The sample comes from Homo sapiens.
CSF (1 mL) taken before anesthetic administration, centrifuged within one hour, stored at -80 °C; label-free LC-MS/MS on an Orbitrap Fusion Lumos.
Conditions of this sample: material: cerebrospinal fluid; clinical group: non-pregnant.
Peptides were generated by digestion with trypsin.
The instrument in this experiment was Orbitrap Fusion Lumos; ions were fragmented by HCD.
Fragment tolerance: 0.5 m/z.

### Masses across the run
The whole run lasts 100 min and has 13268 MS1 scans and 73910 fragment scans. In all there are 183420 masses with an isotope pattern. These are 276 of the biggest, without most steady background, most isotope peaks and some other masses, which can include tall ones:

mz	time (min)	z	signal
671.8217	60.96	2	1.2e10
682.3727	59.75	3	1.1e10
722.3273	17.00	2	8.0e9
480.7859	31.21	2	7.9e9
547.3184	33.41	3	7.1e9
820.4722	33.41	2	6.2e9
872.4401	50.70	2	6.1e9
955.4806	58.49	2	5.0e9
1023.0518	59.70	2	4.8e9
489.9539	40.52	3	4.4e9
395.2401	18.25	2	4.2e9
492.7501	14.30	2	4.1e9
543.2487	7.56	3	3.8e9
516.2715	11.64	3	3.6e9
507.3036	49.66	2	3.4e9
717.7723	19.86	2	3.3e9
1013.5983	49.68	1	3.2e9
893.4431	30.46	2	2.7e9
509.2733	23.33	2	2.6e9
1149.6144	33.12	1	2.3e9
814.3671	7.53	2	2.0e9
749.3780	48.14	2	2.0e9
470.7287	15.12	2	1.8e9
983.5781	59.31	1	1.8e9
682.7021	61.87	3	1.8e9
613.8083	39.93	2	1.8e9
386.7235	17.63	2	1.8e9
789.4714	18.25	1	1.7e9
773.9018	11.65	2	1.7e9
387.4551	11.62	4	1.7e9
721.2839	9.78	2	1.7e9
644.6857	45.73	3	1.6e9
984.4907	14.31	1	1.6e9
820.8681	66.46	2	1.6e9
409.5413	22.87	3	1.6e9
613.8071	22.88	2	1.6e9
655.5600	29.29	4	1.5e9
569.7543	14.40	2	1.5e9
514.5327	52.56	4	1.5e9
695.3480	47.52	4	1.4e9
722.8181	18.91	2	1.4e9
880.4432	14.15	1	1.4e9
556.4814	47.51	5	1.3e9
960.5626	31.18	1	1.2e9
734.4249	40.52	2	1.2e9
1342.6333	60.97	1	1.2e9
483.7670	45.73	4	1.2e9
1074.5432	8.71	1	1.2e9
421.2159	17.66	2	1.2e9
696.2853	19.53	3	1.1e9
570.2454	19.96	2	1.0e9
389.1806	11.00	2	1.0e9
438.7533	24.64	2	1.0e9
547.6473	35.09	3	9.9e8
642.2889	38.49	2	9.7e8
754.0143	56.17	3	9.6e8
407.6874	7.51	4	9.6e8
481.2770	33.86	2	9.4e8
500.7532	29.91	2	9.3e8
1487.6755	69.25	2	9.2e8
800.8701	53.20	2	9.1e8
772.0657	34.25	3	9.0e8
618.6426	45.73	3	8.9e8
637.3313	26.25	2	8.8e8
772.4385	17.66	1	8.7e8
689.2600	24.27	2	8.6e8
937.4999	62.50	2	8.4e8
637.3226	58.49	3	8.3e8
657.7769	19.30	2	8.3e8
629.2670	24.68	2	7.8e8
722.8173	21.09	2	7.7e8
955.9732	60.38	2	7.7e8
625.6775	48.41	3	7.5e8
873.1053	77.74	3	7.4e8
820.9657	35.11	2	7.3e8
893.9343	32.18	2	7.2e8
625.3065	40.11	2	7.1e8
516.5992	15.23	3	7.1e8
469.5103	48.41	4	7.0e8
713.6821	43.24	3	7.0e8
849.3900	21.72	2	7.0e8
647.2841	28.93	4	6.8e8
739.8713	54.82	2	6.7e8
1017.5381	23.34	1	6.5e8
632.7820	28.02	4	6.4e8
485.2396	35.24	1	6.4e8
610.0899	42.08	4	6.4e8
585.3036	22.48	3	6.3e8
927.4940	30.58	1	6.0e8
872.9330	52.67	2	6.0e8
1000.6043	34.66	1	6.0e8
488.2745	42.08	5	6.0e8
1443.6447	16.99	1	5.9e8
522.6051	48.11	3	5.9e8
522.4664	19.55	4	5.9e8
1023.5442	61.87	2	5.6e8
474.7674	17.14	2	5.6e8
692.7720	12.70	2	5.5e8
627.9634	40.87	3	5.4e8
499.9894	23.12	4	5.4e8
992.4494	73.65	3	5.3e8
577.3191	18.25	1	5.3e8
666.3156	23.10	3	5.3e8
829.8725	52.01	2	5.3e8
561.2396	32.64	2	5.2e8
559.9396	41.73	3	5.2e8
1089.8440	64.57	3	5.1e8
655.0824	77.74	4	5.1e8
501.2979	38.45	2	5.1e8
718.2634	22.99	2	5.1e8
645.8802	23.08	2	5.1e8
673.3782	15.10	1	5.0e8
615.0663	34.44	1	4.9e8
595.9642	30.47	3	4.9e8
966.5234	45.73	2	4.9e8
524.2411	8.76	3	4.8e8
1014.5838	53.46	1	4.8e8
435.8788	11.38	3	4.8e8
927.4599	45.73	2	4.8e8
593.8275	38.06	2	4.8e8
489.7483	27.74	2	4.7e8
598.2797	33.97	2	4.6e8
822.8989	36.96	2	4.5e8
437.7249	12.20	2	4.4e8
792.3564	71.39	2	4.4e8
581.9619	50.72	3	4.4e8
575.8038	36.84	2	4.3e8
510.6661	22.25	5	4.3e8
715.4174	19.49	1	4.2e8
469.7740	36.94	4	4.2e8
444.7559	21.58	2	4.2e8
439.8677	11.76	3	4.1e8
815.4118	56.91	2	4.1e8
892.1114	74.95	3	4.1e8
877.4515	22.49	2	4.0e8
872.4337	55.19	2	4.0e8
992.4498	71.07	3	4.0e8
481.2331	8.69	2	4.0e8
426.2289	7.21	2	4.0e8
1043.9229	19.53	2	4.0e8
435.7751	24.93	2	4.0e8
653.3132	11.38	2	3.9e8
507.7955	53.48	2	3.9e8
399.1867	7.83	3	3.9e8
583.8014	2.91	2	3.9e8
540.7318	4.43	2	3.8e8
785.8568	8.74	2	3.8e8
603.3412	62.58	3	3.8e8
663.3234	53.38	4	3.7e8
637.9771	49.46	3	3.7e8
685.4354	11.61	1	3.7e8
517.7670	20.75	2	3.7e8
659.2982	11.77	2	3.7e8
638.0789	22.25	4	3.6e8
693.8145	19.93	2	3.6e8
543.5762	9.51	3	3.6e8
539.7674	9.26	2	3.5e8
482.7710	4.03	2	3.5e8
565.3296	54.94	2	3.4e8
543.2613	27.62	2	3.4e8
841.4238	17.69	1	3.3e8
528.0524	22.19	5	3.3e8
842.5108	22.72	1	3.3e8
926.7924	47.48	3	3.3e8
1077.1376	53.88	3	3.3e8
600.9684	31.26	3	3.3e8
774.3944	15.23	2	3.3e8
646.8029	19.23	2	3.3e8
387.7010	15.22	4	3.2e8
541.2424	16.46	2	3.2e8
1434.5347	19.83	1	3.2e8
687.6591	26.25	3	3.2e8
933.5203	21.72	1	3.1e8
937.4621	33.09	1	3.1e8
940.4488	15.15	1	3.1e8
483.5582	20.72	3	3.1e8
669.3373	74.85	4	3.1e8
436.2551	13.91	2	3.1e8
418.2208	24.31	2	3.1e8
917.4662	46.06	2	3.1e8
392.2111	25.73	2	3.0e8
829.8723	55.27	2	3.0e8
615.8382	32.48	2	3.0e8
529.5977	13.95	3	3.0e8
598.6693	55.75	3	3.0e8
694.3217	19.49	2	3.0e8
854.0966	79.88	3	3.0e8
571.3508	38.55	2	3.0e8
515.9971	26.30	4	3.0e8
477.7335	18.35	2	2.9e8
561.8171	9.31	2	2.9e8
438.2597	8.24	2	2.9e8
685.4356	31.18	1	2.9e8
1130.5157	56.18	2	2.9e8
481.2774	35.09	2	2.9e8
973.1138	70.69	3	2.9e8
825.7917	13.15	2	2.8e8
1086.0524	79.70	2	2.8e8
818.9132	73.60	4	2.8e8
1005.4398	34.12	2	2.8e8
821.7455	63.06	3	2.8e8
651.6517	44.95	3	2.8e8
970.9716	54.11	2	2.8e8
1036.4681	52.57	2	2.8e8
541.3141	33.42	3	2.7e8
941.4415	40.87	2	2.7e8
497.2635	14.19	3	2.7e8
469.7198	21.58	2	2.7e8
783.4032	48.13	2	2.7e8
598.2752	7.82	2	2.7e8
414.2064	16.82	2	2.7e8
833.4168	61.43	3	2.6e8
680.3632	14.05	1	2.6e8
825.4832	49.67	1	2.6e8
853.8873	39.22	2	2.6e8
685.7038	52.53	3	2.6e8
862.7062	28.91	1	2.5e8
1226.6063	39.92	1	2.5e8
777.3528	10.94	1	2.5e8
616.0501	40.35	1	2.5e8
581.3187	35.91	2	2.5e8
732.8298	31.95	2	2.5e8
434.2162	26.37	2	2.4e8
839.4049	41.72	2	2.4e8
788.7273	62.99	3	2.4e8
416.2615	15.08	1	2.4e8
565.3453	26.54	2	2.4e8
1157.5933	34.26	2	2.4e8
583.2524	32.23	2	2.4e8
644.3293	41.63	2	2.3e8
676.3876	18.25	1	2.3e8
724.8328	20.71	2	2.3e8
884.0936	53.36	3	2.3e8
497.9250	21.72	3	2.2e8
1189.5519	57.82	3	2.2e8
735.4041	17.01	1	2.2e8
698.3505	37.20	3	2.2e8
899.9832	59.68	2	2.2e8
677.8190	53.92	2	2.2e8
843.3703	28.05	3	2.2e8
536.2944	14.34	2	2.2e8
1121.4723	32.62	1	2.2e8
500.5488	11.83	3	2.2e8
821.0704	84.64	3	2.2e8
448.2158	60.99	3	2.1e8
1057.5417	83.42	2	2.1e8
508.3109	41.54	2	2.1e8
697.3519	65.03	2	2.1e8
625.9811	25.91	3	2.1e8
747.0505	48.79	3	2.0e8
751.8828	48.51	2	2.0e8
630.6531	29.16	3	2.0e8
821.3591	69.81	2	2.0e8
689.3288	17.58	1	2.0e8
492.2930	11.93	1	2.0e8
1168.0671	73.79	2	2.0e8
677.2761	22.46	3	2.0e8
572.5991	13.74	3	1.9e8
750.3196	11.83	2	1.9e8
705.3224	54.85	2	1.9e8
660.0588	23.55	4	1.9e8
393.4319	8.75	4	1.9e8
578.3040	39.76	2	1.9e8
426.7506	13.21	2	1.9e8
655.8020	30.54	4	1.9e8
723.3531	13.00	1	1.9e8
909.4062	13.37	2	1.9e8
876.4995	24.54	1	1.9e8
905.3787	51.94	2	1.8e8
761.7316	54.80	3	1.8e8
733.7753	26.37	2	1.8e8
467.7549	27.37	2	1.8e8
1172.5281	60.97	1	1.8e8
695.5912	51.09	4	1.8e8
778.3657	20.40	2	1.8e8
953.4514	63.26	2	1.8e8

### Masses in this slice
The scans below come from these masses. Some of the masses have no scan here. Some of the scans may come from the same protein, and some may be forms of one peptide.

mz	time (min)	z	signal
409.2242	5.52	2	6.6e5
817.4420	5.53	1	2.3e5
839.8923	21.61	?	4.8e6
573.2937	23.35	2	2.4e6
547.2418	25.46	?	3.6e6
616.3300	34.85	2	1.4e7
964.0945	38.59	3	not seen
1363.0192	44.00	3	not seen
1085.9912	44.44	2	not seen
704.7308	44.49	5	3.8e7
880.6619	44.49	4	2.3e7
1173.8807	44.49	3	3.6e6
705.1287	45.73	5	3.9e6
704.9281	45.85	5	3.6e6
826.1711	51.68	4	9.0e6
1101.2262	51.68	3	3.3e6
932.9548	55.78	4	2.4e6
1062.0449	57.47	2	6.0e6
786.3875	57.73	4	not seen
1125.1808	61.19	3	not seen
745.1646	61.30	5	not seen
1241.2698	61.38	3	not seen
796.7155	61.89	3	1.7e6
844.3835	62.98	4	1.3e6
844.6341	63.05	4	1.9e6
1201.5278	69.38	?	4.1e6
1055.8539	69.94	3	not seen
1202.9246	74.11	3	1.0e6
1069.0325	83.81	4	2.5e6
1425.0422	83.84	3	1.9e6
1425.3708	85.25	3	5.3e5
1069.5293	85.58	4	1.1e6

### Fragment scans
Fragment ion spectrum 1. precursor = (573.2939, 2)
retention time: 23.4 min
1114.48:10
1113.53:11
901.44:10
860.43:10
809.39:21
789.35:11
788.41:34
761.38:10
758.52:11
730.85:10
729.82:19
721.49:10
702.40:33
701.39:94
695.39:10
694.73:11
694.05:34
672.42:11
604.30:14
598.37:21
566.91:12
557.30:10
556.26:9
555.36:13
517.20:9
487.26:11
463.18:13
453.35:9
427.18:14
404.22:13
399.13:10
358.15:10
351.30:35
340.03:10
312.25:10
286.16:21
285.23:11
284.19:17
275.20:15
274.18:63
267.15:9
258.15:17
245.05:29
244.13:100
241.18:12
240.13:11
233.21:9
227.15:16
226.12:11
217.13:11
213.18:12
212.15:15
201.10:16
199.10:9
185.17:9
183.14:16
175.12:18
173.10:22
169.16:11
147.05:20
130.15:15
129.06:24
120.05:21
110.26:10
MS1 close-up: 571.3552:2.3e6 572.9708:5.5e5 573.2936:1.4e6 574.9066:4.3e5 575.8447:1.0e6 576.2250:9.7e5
Assigned peaks: 175.12 y1; 404.22 y3; 517.20 y4; 604.30 y5; 701.39 y6; 351.30 y6^2; 788.41 y7; 901.44 y8; 358.15 b3; 286.16 y2-17; 227.15 b2-18; 340.03 b3-18; 427.18 b4-18; 217.13 a2; 702.40 y6 M+1; 789.35 y7 M+1
Proposed peptide: EDLSPSITQR 0.99
Protein: Nidogen-1 (NID1, P14543)

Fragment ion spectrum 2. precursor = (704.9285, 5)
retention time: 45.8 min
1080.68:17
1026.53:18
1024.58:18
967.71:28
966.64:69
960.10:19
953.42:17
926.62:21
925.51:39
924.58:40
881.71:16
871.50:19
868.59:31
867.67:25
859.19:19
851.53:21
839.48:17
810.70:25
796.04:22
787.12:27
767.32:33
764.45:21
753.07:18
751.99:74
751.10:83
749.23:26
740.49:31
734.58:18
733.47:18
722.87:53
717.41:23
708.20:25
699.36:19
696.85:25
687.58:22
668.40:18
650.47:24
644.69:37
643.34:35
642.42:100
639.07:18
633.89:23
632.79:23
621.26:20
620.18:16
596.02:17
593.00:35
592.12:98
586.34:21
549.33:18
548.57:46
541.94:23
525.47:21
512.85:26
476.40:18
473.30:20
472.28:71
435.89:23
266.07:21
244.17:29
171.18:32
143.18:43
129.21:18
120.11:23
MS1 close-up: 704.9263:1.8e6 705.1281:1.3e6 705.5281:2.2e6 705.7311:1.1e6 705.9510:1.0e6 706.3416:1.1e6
Assigned peaks: 472.28 y4; 586.34 y5; 733.47 y6; 435.89 y7^2; 1024.58 y9; 512.85 y9^2; 548.57 y10^2; 592.12 y11^2; 642.42 y12^2; 751.10 y14^2; 171.18 b2; 525.47 b10^2; 867.67 b16^2; 966.64 b18-18^2; 143.18 a2; 244.17 a3 or y2-18; 708.20 b13^2 or b7; 120.11 F immonium; 473.30 y4 M+1
Proposed peptide: GLTEGLHGFHVHEFGDN(deam)TAGC(cam)TSAGPHFNPLSR 0.80
Protein: Superoxide dismutase [Cu-Zn] (SOD1, P00441), if the peptide is right

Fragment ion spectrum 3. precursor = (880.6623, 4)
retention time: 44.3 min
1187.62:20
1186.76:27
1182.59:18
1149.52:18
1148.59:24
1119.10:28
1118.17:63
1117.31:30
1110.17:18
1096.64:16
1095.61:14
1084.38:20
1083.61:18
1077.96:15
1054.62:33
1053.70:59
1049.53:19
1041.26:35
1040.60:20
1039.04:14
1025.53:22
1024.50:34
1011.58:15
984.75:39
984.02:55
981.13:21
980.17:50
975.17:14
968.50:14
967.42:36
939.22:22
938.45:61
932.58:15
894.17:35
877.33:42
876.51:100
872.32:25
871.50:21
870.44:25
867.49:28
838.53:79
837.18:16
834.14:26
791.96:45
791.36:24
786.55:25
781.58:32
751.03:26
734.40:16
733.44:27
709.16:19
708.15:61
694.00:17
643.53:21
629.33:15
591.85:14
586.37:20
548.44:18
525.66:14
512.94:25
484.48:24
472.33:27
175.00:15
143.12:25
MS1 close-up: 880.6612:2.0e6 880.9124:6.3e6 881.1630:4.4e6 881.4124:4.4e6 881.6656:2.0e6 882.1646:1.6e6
Assigned peaks: 175.00 y1; 472.33 y4; 586.37 y5; 733.44 y6; 870.44 y7; 967.42 y8; 484.48 y8^2; 1024.50 y9; 512.94 y9^2; 1095.61 y10; 548.44 y10^2; 1182.59 y11; 591.85 y11^2; 751.03 y14^2; 786.55 y15^2; 837.18 y16^2; 894.17 y17^2; 980.17 y19^2; 1053.70 y20^2; 1118.17 y21^2; 1186.76 y22^2; 938.45 y26^3; 984.02 y27^3; 1040.60 y29^3; 1083.61 y30^3; 1117.31 y31^3; 1049.53 b10; 1148.59 b11; 643.53 b12^2; 781.58 b14^2; 867.49 b16^2; 975.17 b18^2; 1039.04 b20^2; 143.12 a2; 708.15 b7 or b13^2; 876.51 precursor-18^4; 734.40 y6 M+1; 968.50 y8 M+1; 1025.53 y9 M+1; 1149.52 b11 M+1
Proposed peptide: GLTEGLHGFHVHEFGDNTAGC(cam)TSAGPHFNPLSR 0.99
Protein: Superoxide dismutase [Cu-Zn] (SOD1, P00441)

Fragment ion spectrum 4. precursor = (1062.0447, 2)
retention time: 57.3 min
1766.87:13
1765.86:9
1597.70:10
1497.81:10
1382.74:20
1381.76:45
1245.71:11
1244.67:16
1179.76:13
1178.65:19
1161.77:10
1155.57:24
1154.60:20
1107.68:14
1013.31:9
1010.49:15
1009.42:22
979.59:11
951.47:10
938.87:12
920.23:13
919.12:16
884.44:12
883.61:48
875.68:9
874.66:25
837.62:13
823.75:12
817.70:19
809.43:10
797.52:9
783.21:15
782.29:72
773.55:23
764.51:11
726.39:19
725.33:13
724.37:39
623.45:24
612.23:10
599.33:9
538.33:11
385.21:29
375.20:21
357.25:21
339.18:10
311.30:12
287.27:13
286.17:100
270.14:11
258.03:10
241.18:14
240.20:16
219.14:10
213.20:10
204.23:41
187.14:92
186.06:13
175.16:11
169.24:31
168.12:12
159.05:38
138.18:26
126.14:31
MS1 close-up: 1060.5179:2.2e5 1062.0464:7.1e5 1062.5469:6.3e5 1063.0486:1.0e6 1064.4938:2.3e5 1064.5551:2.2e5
Assigned peaks: 175.16 y1; 726.39 y7; 951.47 y9; 1765.86 y17; 883.61 y17^2; 919.12 y18^2; 286.17 b3; 357.25 b4; 599.33 b6; 1013.31 b10; 270.14 y2-18; 874.66 y17-18^2; 339.18 b4-18; 258.03 a3
Proposed peptide: TSPAIESTPEGTPQPAGGRLR selected as M+1 0.65
Protein: Inositol polyphosphate multikinase (IPMK, Q8NFU5), if the peptide is right

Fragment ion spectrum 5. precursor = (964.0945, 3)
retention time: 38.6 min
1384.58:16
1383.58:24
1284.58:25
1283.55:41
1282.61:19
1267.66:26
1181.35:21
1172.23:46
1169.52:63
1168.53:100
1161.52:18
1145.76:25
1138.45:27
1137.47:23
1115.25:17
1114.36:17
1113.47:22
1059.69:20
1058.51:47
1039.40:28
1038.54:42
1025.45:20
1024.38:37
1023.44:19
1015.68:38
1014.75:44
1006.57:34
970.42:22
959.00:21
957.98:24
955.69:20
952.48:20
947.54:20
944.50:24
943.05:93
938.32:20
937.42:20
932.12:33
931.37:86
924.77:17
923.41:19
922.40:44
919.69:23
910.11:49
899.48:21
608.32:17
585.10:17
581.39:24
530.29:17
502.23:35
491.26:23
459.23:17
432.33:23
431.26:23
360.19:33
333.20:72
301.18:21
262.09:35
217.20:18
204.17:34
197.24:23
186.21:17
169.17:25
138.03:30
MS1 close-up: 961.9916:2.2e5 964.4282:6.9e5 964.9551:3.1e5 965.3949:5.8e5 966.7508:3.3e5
Assigned peaks: 333.20 y3; 491.26 y5; 1024.38 y10; 1161.52 y11; 581.39 y11^2; 919.69 y18^2; 1038.54 y20^2; 1145.76 y22^2; 1181.35 y23^2; 931.37 y27^3; 197.24 b2; 459.23 b4; 530.29 b5; 952.48 b9; 169.17 a2; 431.26 a4; 1025.45 y10 M+1
Proposed peptide: VPFDAATLHTSTAM(ox)AAQHGMDDDGTGQ(deam)K 0.85
Protein: Gelsolin (GSN, P06396)

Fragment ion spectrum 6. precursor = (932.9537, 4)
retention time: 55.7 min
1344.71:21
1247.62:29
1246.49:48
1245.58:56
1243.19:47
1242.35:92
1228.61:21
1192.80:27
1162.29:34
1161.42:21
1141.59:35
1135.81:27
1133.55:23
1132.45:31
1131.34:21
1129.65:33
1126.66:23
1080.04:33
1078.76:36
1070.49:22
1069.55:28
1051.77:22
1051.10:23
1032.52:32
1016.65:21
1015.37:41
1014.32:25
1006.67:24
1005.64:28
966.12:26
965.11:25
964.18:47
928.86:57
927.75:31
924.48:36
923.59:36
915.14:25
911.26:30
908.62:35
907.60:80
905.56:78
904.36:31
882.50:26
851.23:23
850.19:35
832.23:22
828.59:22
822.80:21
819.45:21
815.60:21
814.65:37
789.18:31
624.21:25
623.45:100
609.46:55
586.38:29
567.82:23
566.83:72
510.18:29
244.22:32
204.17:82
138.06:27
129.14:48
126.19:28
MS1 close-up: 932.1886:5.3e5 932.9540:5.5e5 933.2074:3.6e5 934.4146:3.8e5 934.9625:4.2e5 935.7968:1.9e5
Assigned peaks: 204.17 y2; 789.18 y6; 904.36 y7; 1032.52 y8; 1131.34 y9; 1344.71 y11; 1015.37 y17^2; 1051.10 y18^2; 510.18 b8^2; 1132.45 b9; 566.83 b9^2; 814.65 b14^2; 850.19 b15^2; 907.60 b16^2; 964.18 b17^2; 1078.76 b19^2; 1192.80 b21^2; 129.14 y1-18; 1005.64 b18-18^2; 623.45 b10^2 or y10^2; 828.59 y22^3 or b22^3; 1014.32 b18^2 or y8-18; 1069.55 b19-18^2 or b28-18^3; 1228.61 b10-17 or y10-17; 1242.35 y22^2 or b22^2; 1245.58 y10 or b10; 1133.55 b9 M+1
Proposed peptide: ILKDHNC(cam)HNLPEGVADLTQIDVNVQDHFWDGK selected as M+1 0.70; or ILKDHNC(cam)HNLPEGVADLTQ(deam)IDVNVQDHFWDGK 0.05; or ILKDHN(deam)C(cam)HNLPEGVADLTQIDVNVQDHFWDGK 0.05
Protein: Scrapie-responsive protein 1 (SCRG1, O75711)

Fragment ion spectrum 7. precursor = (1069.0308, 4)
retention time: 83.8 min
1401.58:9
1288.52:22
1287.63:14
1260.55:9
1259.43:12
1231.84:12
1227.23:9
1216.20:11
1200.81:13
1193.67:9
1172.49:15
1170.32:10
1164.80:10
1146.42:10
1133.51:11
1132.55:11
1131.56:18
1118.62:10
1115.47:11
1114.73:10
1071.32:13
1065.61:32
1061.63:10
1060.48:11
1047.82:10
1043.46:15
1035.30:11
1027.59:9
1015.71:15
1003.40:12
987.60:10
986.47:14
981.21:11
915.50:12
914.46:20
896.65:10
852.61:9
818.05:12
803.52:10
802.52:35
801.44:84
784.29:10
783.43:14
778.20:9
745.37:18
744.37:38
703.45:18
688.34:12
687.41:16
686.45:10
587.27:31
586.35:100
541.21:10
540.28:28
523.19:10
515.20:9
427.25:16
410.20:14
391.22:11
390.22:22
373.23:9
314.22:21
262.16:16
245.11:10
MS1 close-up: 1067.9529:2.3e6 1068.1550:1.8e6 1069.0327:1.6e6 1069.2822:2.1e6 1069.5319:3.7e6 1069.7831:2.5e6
Assigned peaks: 262.16 y2; 390.22 y3; 586.35 y5; 687.41 y6; 744.37 y7; 801.44 y8; 914.46 y9; 1043.46 y10; 1172.49 y11; 1287.63 y12; 314.22 b3; 427.25 b4; 540.28 b5; 703.45 b6; 1003.40 b8; 1131.56 b9; 783.43 y8-18; 410.20 b4-17; 986.47 b8-17; 245.11 y2-17 or y4^2; 541.21 b5 M+1; 587.27 y5 M+1; 745.37 y7 M+1; 802.52 y8 M+1; 915.50 y9 M+1; 987.60 b8-17 M+1; 1132.55 b9 M+1
Proposed peptide: QGQIIYNWQGAQSTQDEVAASAILTAQLDEELGGTPVQSR 0.90
Protein: Gelsolin (GSN, P06396)

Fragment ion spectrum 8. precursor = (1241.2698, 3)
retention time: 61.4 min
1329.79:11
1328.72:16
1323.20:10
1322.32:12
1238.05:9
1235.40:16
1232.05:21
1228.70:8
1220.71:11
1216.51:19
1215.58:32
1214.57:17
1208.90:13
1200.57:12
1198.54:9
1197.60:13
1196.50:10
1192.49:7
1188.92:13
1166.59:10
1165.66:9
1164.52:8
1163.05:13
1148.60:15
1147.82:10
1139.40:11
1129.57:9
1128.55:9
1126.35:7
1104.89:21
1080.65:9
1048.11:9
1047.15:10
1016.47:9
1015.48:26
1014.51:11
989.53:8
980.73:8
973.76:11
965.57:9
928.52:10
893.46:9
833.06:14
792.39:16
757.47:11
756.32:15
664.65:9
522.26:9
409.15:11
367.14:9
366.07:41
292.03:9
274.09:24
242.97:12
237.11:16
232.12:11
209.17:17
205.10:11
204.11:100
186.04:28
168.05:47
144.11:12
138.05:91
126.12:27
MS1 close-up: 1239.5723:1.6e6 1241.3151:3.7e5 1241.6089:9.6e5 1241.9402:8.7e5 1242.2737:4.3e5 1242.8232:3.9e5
Assigned peaks: -
Proposed peptide: unassigned

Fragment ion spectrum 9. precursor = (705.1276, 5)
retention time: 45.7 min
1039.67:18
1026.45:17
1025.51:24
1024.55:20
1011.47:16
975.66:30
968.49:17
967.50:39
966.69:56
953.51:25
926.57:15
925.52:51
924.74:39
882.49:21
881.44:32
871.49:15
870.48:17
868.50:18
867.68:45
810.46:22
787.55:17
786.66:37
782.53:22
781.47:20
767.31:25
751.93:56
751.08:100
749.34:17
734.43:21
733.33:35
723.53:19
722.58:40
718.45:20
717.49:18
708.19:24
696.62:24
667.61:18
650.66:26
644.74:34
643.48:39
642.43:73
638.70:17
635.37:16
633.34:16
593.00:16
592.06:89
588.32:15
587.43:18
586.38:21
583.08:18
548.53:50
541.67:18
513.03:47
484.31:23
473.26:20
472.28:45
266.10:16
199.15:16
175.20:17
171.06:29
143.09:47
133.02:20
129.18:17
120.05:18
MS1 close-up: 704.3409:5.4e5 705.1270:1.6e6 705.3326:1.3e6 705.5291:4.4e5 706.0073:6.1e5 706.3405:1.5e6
Assigned peaks: 175.20 y1; 472.28 y4; 586.38 y5; 733.33 y6; 870.48 y7; 484.31 y8^2; 1024.55 y9; 513.03 y9^2; 548.53 y10^2; 592.06 y11^2; 642.43 y12^2; 722.58 y13^2; 751.08 y14^2; 171.06 b2; 781.47 b14^2; 867.68 b16^2; 924.74 b17^2; 975.66 b18^2; 1039.67 b20^2; 143.09 a2; 708.19 b7 or b13^2; 120.05 F immonium; 734.43 y6 M+1
Proposed peptide: GLTEGLHGFHVHEFGDN(deam)TAGC(cam)TSAGPHFNPLSR selected as M+1 0.85
Protein: Superoxide dismutase [Cu-Zn] (SOD1, P00441)

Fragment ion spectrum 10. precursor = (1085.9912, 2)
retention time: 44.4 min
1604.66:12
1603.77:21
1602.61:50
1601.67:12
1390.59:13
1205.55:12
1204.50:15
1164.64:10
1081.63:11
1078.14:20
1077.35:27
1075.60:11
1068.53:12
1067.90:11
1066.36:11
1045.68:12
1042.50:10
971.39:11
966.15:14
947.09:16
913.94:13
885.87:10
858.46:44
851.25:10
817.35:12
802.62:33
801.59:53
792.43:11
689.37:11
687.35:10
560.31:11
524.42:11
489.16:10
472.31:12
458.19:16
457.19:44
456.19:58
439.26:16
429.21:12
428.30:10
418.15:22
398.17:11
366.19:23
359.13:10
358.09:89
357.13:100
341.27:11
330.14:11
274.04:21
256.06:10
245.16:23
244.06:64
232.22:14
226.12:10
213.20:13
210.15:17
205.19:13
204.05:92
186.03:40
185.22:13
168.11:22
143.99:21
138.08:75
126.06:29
Assigned peaks: 232.22 y2; 418.15 y4; 489.16 y5; 560.31 y6; 689.37 y7; 817.35 y8; 1204.50 y11; 1390.59 y13; 1602.61 y15; 801.59 y15^2; 858.46 y16^2; 244.06 b2; 357.13 b3; 456.19 b4; 226.12 b2-18; 439.26 b4-17; 428.30 a4; 1205.55 y11 M+1; 1603.77 y15 M+1
Proposed peptide: DQLVIPDGQ(deam)EEEQEAAGEGR 0.60; or DQLVIPDGQEEEQ(deam)EAAGEGR 0.30
These differ only in where the modification sits.
Protein: Golgi membrane protein 1 (GOLM1, Q8NBJ4)

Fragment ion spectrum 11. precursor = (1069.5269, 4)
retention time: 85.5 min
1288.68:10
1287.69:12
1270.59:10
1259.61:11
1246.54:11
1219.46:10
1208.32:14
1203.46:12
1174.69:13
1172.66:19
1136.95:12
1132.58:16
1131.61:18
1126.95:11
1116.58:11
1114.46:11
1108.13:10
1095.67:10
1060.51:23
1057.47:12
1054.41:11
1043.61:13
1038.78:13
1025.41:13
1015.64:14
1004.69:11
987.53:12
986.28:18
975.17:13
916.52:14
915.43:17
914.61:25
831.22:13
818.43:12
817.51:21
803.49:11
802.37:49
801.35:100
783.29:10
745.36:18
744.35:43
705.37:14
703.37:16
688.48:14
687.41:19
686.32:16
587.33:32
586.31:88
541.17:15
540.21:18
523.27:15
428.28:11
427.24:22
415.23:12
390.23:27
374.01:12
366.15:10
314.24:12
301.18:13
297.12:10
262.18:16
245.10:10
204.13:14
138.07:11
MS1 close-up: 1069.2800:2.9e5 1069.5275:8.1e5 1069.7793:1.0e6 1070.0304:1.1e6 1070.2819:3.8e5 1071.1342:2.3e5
Assigned peaks: 262.18 y2; 390.23 y3; 586.31 y5; 687.41 y6; 744.35 y7; 801.35 y8; 914.61 y9; 1043.61 y10; 1172.66 y11; 1287.69 y12; 314.24 b3; 427.24 b4; 540.21 b5; 703.37 b6; 817.51 b7; 1131.61 b9; 1259.61 b11; 1095.67 b20^2; 1174.69 b22^2; 1270.59 y12-17; 297.12 b3-17; 523.27 b5-17; 686.32 b6-17; 245.10 y2-17 or y4^2; 1114.46 y22^2 or b9-17; 587.33 y5 M+1; 745.36 y7 M+1; 802.37 y8 M+1; 818.43 b7 M+1; 915.43 y9 M+1; 1132.58 b9 M+1; 1288.68 y12 M+1
Proposed peptide: QGQIIYNWQGAQSTQ(deam)DEVAASAILTAQLDEELGGTPVQSR selected as M+1 0.45; or QGQIIYNWQGAQSTQDEVAASAILTAQ(deam)LDEELGGTPVQSR selected as M+1 0.35
Protein: Gelsolin (GSN, P06396), if the peptide is right

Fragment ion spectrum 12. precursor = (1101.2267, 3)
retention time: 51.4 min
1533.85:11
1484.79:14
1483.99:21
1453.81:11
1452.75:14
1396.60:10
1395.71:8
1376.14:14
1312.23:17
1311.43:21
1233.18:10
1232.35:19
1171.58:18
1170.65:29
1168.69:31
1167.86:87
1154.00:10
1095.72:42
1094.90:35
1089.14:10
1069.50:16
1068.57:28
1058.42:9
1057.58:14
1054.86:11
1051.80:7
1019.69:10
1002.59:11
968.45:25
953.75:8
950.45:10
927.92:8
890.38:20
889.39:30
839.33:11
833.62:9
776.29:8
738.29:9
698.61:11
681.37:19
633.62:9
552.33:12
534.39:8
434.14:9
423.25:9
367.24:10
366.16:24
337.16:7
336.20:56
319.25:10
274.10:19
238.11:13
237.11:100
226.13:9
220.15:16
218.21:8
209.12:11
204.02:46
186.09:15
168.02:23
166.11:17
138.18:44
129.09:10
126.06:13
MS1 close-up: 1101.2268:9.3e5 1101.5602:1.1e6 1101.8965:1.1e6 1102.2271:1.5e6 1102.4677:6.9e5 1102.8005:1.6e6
Assigned peaks: 218.21 y2; 319.25 y3; 434.14 y4; 889.39 y9; 1170.65 y12; 1395.71 y14; 1452.75 y15; 953.75 y19^2; 1054.86 y21^2; 1167.86 y23^2; 1232.35 y24^2; 1311.43 y26^2; 1376.14 y27^2; 1483.99 y29^2; 237.11 b2; 336.20 b3; 423.25 b4; 552.33 b5; 681.37 b6; 738.29 b7; 839.33 b8; 968.45 b9; 633.62 b12^2; 1396.60 b13; 129.09 y1-18; 950.45 b9-18; 1057.58 b20-18^2; 209.12 a2; 698.61 y14^2 or b13^2; 1002.59 y10 or b19^2; 1094.90 precursor-18^3; 890.38 y9 M+1; 1171.58 y12 M+1; 1453.81 y15 M+1
Proposed peptide: VHVSEEGTEPEAMLQVLGPKPALPAGTEDTAK 0.99
Protein: Gelsolin (GSN, P06396)

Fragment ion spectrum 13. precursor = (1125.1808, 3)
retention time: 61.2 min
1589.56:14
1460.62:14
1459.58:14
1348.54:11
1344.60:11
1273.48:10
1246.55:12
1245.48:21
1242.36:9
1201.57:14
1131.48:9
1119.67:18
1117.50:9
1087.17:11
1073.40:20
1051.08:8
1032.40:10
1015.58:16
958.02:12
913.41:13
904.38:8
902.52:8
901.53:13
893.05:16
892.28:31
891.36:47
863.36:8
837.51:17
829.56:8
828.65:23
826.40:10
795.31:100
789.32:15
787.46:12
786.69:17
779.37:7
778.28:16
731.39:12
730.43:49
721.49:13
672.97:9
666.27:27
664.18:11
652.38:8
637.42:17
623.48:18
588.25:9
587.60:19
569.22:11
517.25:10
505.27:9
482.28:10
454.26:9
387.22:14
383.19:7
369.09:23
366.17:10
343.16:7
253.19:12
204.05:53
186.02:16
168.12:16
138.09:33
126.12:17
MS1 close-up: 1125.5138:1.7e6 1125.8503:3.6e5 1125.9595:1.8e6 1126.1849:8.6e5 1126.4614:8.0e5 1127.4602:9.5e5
Assigned peaks: 204.05 y2; 505.27 y4; 652.38 y5; 789.32 y6; 904.38 y7; 1032.40 y8; 1131.48 y9; 1245.48 y10; 623.48 y10^2; 1344.60 y11; 1051.08 y18^2; 1242.36 y22^2; 1087.17 y28^3; 664.18 b5; 891.36 b7; 1117.50 b9; 587.60 b10^2; 1273.48 b11; 637.42 b11^2; 837.51 b15^2; 186.02 y2-18; 863.36 a7; 253.19 y4^2 or b2; 672.97 b12^2 or y11^2; 730.43 b13^2 or y12^2; 786.69 b14^2 or y13^2; 901.53 y15^2 or b16^2; 958.02 b17^2 or y16^2; 1015.58 y17^2 or b18^2; 1459.58 y12 or b13; 892.28 b7 M+1; 1246.55 y10 M+1
Proposed peptide: DHNC(cam)HNLPEGVADLTQIDVNVQDHFWDGK 0.99
Protein: Scrapie-responsive protein 1 (SCRG1, O75711)

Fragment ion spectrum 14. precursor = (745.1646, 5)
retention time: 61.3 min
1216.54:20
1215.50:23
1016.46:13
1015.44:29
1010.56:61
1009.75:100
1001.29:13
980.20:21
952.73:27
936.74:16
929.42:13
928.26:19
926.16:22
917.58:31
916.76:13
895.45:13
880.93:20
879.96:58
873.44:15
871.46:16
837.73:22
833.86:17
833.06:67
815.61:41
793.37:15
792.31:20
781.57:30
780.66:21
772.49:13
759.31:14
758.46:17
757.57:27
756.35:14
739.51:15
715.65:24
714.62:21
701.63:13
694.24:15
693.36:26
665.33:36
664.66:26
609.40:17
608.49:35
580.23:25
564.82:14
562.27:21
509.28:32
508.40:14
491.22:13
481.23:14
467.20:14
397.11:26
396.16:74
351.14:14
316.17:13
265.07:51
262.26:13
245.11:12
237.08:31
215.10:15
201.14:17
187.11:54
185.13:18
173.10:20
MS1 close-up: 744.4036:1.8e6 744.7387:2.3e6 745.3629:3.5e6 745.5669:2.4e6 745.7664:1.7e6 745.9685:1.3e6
Assigned peaks: 756.35 y6; 871.46 y7; 928.26 y8; 1015.44 y9; 508.40 y9^2; 564.82 y10^2; 1215.50 y11; 608.49 y11^2; 714.62 y13^2; 815.61 y15^2; 879.96 y16^2; 980.20 y18^2; 237.08 b2; 693.36 b7; 792.31 b8; 833.06 b17^2; 926.16 b19^2; 215.10 y2-18; 873.44 b18-18^2; 665.33 y12^2 or a7; 694.24 b7 M+1; 929.42 y8 M+1; 1016.46 y9 M+1; 1216.54 y11 M+1
Proposed peptide: HVGDLGNVTADKDGVADVSIEDSVISLSGDHC(cam)IIGR(cit) 0.30
Protein: Superoxide dismutase [Cu-Zn] (SOD1, P00441), if the peptide is right

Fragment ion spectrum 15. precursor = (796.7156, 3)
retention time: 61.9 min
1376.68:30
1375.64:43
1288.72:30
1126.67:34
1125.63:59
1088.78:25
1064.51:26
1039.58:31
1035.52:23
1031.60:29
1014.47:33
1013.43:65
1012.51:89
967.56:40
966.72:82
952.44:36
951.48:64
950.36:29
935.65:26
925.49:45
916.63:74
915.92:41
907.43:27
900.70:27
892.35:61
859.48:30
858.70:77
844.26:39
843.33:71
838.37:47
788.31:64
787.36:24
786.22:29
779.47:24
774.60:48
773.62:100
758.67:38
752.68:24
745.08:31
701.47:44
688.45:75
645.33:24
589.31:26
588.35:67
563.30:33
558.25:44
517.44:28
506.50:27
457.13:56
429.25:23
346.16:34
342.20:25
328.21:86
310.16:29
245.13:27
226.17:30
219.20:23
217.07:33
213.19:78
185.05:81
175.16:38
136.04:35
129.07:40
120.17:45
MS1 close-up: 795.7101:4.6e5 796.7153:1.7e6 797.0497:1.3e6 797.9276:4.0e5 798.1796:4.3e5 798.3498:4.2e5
Assigned peaks: 175.16 y1; 517.44 y4; 588.35 y5; 701.47 y6; 838.37 y7; 925.49 y8; 1012.51 y9; 1125.63 y10; 1288.72 y11; 1375.64 y12; 688.45 y12^2; 745.08 y13^2; 773.62 y14^2; 858.70 y16^2; 915.92 y17^2; 966.72 y18^2; 1088.78 y20^2; 758.67 y21^3; 213.19 b2; 328.21 b3; 457.13 b4; 558.25 b5; 843.33 b8; 900.70 b17^2; 310.16 b3-18; 185.05 a2; 429.25 a4; 752.68 y21-18^3 or y21-17^3; 136.04 Y immonium; 589.31 y5 M+1; 844.26 b8 M+1; 1126.67 y10 M+1
Proposed peptide: DPDQ(deam)TDGLGLSYLSSHIANVER 0.95
Protein: Gelsolin (GSN, P06396)

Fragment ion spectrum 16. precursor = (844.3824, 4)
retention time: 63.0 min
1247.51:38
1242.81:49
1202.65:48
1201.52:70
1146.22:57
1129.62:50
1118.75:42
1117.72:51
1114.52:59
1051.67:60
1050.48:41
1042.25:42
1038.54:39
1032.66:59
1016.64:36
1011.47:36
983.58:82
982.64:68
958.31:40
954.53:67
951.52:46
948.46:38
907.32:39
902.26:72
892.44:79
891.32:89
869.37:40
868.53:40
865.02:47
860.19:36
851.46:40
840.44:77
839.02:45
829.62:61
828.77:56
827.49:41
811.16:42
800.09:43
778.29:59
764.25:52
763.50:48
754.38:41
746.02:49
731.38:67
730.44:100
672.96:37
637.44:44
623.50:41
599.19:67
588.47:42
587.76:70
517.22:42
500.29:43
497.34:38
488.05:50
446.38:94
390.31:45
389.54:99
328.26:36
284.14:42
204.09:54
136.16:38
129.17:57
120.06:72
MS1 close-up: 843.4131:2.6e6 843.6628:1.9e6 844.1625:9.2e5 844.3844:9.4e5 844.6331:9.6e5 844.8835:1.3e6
Relative to scan 13, this peptide measures about 0.98 Da heavier. The peaks in common include scan 13's b7, b10^2, b11^2, y2, y8 and y22^2.
Assigned peaks: 204.09 y2; 1032.66 y8; 851.46 y14^2; 1051.67 y18^2; 1129.62 y20^2; 1242.81 y22^2; 778.29 b6; 891.32 b7; 446.38 b7^2; 587.76 b10^2; 637.44 b11^2; 672.96 b12^2 or y11^2; 730.44 b13^2 or y12^2; 902.26 y15^2 or b16^2; 958.31 y16^2 or b17^2; 120.06 F immonium
Proposed peptide: DHNC(cam)HNLPEGVADLTQ(deam)IDVNVQDHFWDGK 0.70; or DHNC(cam)HNLPEGVADLTQIDVNVQ(deam)DHFWDGK 0.10
These differ only in where the modification sits.
Protein: Scrapie-responsive protein 1 (SCRG1, O75711), if the peptide is right

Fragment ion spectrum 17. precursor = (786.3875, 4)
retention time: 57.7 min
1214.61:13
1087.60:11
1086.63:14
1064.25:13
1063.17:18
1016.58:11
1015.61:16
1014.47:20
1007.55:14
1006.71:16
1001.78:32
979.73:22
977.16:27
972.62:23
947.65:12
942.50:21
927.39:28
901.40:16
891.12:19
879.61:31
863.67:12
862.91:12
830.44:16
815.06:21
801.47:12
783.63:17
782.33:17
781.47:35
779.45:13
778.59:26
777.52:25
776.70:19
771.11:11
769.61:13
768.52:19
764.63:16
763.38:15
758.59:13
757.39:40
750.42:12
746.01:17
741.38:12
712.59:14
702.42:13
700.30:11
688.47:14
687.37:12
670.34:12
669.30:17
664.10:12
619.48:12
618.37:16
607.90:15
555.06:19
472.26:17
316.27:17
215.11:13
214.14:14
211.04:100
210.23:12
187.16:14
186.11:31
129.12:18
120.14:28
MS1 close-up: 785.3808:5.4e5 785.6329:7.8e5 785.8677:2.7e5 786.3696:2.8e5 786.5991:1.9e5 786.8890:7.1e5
Assigned peaks: 618.37 y5; 927.39 y8; 1014.47 y9; 1214.61 y11; 607.90 y11^2; 757.39 y14^2; 815.06 y15^2; 879.61 y16^2; 979.73 y18^2; 781.47 y22^3; 214.14 b2; 801.47 b8; 186.11 a2; 1086.63 y20^2 or b11; 1015.61 y9 M+1
Proposed peptide: NVTADKDGVADVSIEDSVISLSGDHC(cam)IIGR 0.90
Protein: Superoxide dismutase [Cu-Zn] (SOD1, P00441)

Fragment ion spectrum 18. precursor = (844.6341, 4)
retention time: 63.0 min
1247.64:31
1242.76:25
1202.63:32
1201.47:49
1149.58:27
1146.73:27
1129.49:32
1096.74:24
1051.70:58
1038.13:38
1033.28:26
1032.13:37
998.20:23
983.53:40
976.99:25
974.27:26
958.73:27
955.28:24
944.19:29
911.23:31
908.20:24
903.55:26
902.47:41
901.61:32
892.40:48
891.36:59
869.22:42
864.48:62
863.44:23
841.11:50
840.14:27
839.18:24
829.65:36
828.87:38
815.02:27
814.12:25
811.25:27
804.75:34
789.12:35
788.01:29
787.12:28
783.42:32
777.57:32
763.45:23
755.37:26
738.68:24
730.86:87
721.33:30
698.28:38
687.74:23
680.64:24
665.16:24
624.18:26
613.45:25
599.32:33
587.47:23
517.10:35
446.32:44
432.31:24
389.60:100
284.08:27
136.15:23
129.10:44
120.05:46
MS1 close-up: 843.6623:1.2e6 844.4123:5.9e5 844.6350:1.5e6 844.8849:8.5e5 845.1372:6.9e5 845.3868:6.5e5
Assigned peaks: 789.12 y6; 1032.13 y8; 958.73 y16^2; 1051.70 y18^2; 1129.49 y20^2; 1242.76 y22^2; 389.60 b6^2; 891.36 b7; 446.32 b7^2; 587.47 b10^2; 787.12 b14^2 or y13^2; 901.61 y15^2 or b16^2; 120.05 F immonium; 1033.28 y8 M+1
Proposed peptide: DHNC(cam)HNLPEGVADLTQIDVN(deam)VQDHFWDGK selected as M+1 0.20; or DHNC(cam)HNLPEGVADLTQIDVN(deam)VQ(deam)DHFWDGK 0.15; or DHNC(cam)HNLPEGVADLTQ(deam)IDVNVQ(deam)DHFWDGK 0.05
Protein: Scrapie-responsive protein 1 (SCRG1, O75711), if the peptide is right

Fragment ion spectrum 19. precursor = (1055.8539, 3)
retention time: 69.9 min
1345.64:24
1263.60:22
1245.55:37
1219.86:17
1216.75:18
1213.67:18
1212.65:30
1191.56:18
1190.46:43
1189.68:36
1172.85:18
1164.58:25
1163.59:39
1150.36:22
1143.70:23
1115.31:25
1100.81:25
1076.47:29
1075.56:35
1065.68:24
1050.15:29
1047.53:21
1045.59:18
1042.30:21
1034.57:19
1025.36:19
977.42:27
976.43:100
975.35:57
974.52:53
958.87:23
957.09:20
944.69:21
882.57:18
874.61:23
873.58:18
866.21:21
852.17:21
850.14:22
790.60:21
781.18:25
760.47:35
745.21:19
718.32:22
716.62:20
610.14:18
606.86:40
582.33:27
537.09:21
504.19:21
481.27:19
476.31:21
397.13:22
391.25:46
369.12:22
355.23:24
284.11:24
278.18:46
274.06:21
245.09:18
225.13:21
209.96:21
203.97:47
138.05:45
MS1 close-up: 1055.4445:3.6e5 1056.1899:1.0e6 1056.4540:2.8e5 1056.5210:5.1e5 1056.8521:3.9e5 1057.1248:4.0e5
Assigned peaks: 745.21 y7; 1212.65 y12; 606.86 y12^2; 781.18 y16^2; 873.58 y18^2; 974.52 y20^2; 274.06 b2; 1045.59 b9; 355.23 b3-18; 1025.36 y21^2 or b20^2; 1213.67 y12 M+1
Proposed peptide: C(cam)LVVC(cam)DSNPATDSKGSSSSPLGISVRAANSK selected as M+1 0.30
Protein: Cerebellin-4 (CBLN4, Q9NTU7), if the peptide is right

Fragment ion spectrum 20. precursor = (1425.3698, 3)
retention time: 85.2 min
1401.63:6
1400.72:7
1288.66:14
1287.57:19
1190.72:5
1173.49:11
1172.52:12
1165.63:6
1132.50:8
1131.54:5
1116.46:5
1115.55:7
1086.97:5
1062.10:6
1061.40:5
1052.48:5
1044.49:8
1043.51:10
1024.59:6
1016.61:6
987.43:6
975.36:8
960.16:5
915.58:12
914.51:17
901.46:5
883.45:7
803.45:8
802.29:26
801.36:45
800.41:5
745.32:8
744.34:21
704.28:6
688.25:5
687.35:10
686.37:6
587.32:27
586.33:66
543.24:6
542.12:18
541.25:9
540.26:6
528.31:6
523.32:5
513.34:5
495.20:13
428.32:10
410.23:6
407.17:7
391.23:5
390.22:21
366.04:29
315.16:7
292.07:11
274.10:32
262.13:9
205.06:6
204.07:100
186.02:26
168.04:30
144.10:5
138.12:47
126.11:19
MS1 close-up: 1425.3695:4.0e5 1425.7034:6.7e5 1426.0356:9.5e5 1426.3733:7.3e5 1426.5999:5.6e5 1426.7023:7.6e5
Against scan 7, this peptide measures about 0.99 Da heavier. The peaks in common include that scan's y5, y6, y7, y8, y9, y10, y11 and y12.
Assigned peaks: 262.13 y2; 390.22 y3; 586.33 y5; 687.35 y6; 744.34 y7; 801.36 y8; 914.51 y9; 1043.51 y10; 1172.52 y11; 1287.57 y12; 1400.72 y13; 186.02 b2; 315.16 b3; 428.32 b4; 541.25 b5; 704.28 b6; 1132.50 b9; 168.04 b2-18; 410.23 b4-18; 523.32 b5-18; 686.37 b6-18; 987.43 b8-17; 1115.55 b9-17; 1165.63 b22-18^2; 391.23 y3 M+1; 587.32 y5 M+1; 688.25 y6 M+1; 745.32 y7 M+1; 802.29 y8 M+1; 915.58 y9 M+1; 1044.49 y10 M+1; 1116.46 b9-17 M+1; 1173.49 y11 M+1; 1288.66 y12 M+1; 1401.63 y13 M+1
Proposed peptide: QGQ(deam)IIYNWQGAQSTQDEVAASAILTAQLDEELGGTPVQSR 0.75; or Q(deam)GQIIYNWQGAQSTQDEVAASAILTAQLDEELGGTPVQSR 0.10
These differ only in where the modification sits.
Protein: Gelsolin (GSN, P06396)

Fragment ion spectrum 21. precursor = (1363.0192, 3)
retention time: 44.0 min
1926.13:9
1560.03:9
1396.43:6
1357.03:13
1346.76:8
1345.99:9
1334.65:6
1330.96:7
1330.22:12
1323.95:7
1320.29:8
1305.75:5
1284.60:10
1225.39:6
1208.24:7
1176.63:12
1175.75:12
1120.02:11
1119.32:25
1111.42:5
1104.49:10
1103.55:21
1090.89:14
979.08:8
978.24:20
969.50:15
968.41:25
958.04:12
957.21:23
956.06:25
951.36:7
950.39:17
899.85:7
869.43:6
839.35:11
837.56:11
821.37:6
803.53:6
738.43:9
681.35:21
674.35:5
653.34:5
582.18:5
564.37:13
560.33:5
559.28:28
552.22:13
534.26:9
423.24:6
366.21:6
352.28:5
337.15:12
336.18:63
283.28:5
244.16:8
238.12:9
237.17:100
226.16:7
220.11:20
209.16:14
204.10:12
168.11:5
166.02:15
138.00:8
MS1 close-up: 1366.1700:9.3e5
Assigned peaks: 559.28 y5; 674.35 y6; 803.53 y7; 1103.55 y10; 978.24 y19^2; 1090.89 y21^2; 1119.32 y22^2; 1175.75 y23^2; 1225.39 y24^2; 1345.99 y26^2; 1560.03 y30^2; 237.17 b2; 336.18 b3; 423.24 b4; 552.22 b5; 681.35 b6; 738.43 b7; 839.35 b8; 968.41 b9; 1396.43 b13; 220.11 b2-17; 534.26 b5-18; 821.37 b8-18; 950.39 b9-18; 653.34 a6; 209.16 a2 or y3^2; 837.56 y16^2 or b24^3; 1176.63 b34^3 or b11-18; 1357.03 precursor-18^3; 560.33 y5 M+1; 951.36 b9-18 M+1; 969.50 b9 M+1; 1104.49 y10 M+1
Proposed peptide: VHVSEEGTEPEAMLQVLGPKPALPAGTEDTAKEDAANRK selected as M+1 0.70; or VHVSEEGTEPEAMLQ(deam)VLGPKPALPAGTEDTAKEDAANRK 0.20
Deamidation and a 13C precursor both add about 1 Da.
Protein: Gelsolin (GSN, P06396)

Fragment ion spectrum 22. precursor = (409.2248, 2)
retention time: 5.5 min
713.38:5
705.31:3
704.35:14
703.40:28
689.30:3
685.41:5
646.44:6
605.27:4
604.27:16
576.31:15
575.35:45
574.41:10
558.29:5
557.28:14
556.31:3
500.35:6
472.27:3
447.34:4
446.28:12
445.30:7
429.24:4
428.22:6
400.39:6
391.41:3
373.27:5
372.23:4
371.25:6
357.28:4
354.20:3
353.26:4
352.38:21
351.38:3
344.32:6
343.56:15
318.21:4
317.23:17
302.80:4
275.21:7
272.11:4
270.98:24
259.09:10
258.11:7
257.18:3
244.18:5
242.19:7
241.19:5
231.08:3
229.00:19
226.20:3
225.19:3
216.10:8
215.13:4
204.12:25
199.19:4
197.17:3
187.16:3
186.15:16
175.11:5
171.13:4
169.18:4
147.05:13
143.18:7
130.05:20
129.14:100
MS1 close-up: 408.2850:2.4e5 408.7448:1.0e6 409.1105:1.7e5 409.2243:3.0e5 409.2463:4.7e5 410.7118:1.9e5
Assigned peaks: 147.05 y1; 204.12 y2; 446.28 y4; 259.09 b2; 500.35 b4; 129.14 y1-18; 186.15 y2-18; 241.19 b2-18; 231.08 a2; 447.34 y4 M+1
Proposed peptide: EEIKNGK 0.95
Protein: Protein strawberry notch homolog 1 (SBNO1, A3KN83)

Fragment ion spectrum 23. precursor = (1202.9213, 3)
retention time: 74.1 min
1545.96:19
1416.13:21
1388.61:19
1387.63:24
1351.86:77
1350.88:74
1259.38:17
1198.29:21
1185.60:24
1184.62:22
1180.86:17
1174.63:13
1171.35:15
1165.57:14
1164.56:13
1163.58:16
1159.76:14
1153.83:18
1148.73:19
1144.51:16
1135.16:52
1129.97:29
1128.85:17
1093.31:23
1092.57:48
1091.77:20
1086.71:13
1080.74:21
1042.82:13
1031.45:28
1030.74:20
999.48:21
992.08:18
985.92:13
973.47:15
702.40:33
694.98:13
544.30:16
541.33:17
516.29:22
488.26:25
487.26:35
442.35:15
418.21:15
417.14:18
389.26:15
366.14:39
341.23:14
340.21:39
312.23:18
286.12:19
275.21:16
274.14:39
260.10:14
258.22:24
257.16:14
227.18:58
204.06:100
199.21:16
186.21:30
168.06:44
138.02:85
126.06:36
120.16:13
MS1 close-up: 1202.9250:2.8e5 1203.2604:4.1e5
Assigned peaks: 138.02 y2^2; 487.26 y4; 999.48 y9; 694.98 y12^2; 1031.45 y18^2; 1259.38 y23^2; 1350.88 y25^2; 1135.16 y31^3; 544.30 b5; 1545.96 b15; 257.16 y2-18; 258.22 y2-17; 1416.13 b27-18^2; 274.14 a3; 516.29 a5; 120.16 F immonium
Proposed peptide: GFPEISFQPSSAVVVTWESVAPYQ(deam)GPSRDPDQK 0.55; or GFPEISFQPSSAVVVTWESVAPYQGPSRDPDQK selected as M+1 0.30
Deamidation and a 13C precursor both add about 1 Da.
Protein: Nidogen-1 (NID1, P14543)

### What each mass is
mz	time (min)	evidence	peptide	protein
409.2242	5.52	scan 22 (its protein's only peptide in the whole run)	EEIKNGK	SBNO1 (rests on one peptide)
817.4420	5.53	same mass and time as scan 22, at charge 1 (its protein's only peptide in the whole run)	EEIKNGK	SBNO1 (rests on one peptide)
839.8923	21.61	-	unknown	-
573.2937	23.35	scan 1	EDLSPSITQR	NID1
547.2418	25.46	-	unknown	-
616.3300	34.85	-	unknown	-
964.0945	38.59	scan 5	VPFDAATLHTSTAM(ox)AAQHGMDDDGTGQ(deam)K	GSN
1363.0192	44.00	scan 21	VHVSEEGTEPEAMLQVLGPKPALPAGTEDTAKEDAANRK selected as M+1 (uncertain)	GSN
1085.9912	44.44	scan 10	DQLVIPDGQ(deam)EEEQEAAGEGR (site uncertain)	GOLM1
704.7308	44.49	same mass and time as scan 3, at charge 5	GLTEGLHGFHVHEFGDNTAGC(cam)TSAGPHFNPLSR	SOD1
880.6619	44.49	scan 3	GLTEGLHGFHVHEFGDNTAGC(cam)TSAGPHFNPLSR	SOD1
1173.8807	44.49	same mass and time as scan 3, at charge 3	GLTEGLHGFHVHEFGDNTAGC(cam)TSAGPHFNPLSR	SOD1
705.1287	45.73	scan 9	GLTEGLHGFHVHEFGDN(deam)TAGC(cam)TSAGPHFNPLSR selected as M+1	SOD1
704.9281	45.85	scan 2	GLTEGLHGFHVHEFGDN(deam)TAGC(cam)TSAGPHFNPLSR (uncertain)	SOD1, if the peptide is right
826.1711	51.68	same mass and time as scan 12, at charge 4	VHVSEEGTEPEAMLQVLGPKPALPAGTEDTAK	GSN
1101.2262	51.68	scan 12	VHVSEEGTEPEAMLQVLGPKPALPAGTEDTAK	GSN
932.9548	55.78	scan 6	ILKDHNC(cam)HNLPEGVADLTQIDVNVQDHFWDGK selected as M+1 (modification uncertain)	SCRG1
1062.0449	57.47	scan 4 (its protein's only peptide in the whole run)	TSPAIESTPEGTPQPAGGRLR selected as M+1 (uncertain)	IPMK, if the peptide is right (rests on one peptide)
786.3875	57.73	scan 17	NVTADKDGVADVSIEDSVISLSGDHC(cam)IIGR	SOD1
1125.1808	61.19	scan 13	DHNC(cam)HNLPEGVADLTQIDVNVQDHFWDGK	SCRG1
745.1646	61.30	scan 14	HVGDLGNVTADKDGVADVSIEDSVISLSGDHC(cam)IIGR(cit) (only a guess)	SOD1, if the peptide is right
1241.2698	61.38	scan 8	unknown	-
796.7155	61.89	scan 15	DPDQ(deam)TDGLGLSYLSSHIANVER	GSN
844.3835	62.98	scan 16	DHNC(cam)HNLPEGVADLTQ(deam)IDVNVQDHFWDGK (uncertain)	SCRG1, if the peptide is right
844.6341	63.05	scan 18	DHNC(cam)HNLPEGVADLTQIDVN(deam)VQDHFWDGK selected as M+1 (only a guess)	SCRG1, if the peptide is right
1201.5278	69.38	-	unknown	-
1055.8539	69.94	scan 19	C(cam)LVVC(cam)DSNPATDSKGSSSSPLGISVRAANSK selected as M+1 (only a guess)	CBLN4, if the peptide is right
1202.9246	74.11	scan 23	GFPEISFQPSSAVVVTWESVAPYQ(deam)GPSRDPDQK (uncertain)	NID1
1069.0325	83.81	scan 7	QGQIIYNWQGAQSTQDEVAASAILTAQLDEELGGTPVQSR	GSN
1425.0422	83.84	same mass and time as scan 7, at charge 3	QGQIIYNWQGAQSTQDEVAASAILTAQLDEELGGTPVQSR	GSN
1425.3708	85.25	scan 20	QGQ(deam)IIYNWQGAQSTQDEVAASAILTAQLDEELGGTPVQSR (site uncertain)	GSN
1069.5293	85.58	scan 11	QGQIIYNWQGAQSTQ(deam)DEVAASAILTAQLDEELGGTPVQSR selected as M+1 (only a guess)	GSN, if the peptide is right

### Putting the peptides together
- Scans 1 and 23: 2 peptides of Nidogen-1 (NID1, P14543). These scans cover residues 124-133 and 141-173 of its 1247 residues.
- Scans 3, 9 and 17: 2 peptides of Superoxide dismutase [Cu-Zn] (SOD1, P00441). These scans cover residues 38-70 and 87-116 of its 154 residues. Scans 2 and 14 may belong here too.
- Scans 5, 7, 12, 15, 20 and 21: 5 peptides of Gelsolin (GSN, P06396). These scans cover residues 258-296, 398-447 and 486-525 of its 782 residues. Scan 11 may belong here too.
- Scans 6 and 13: 2 peptides of Scrapie-responsive protein 1 (SCRG1, O75711). These scans cover residues 32-63 of its 98 residues. Scans 16 and 18 may belong here too.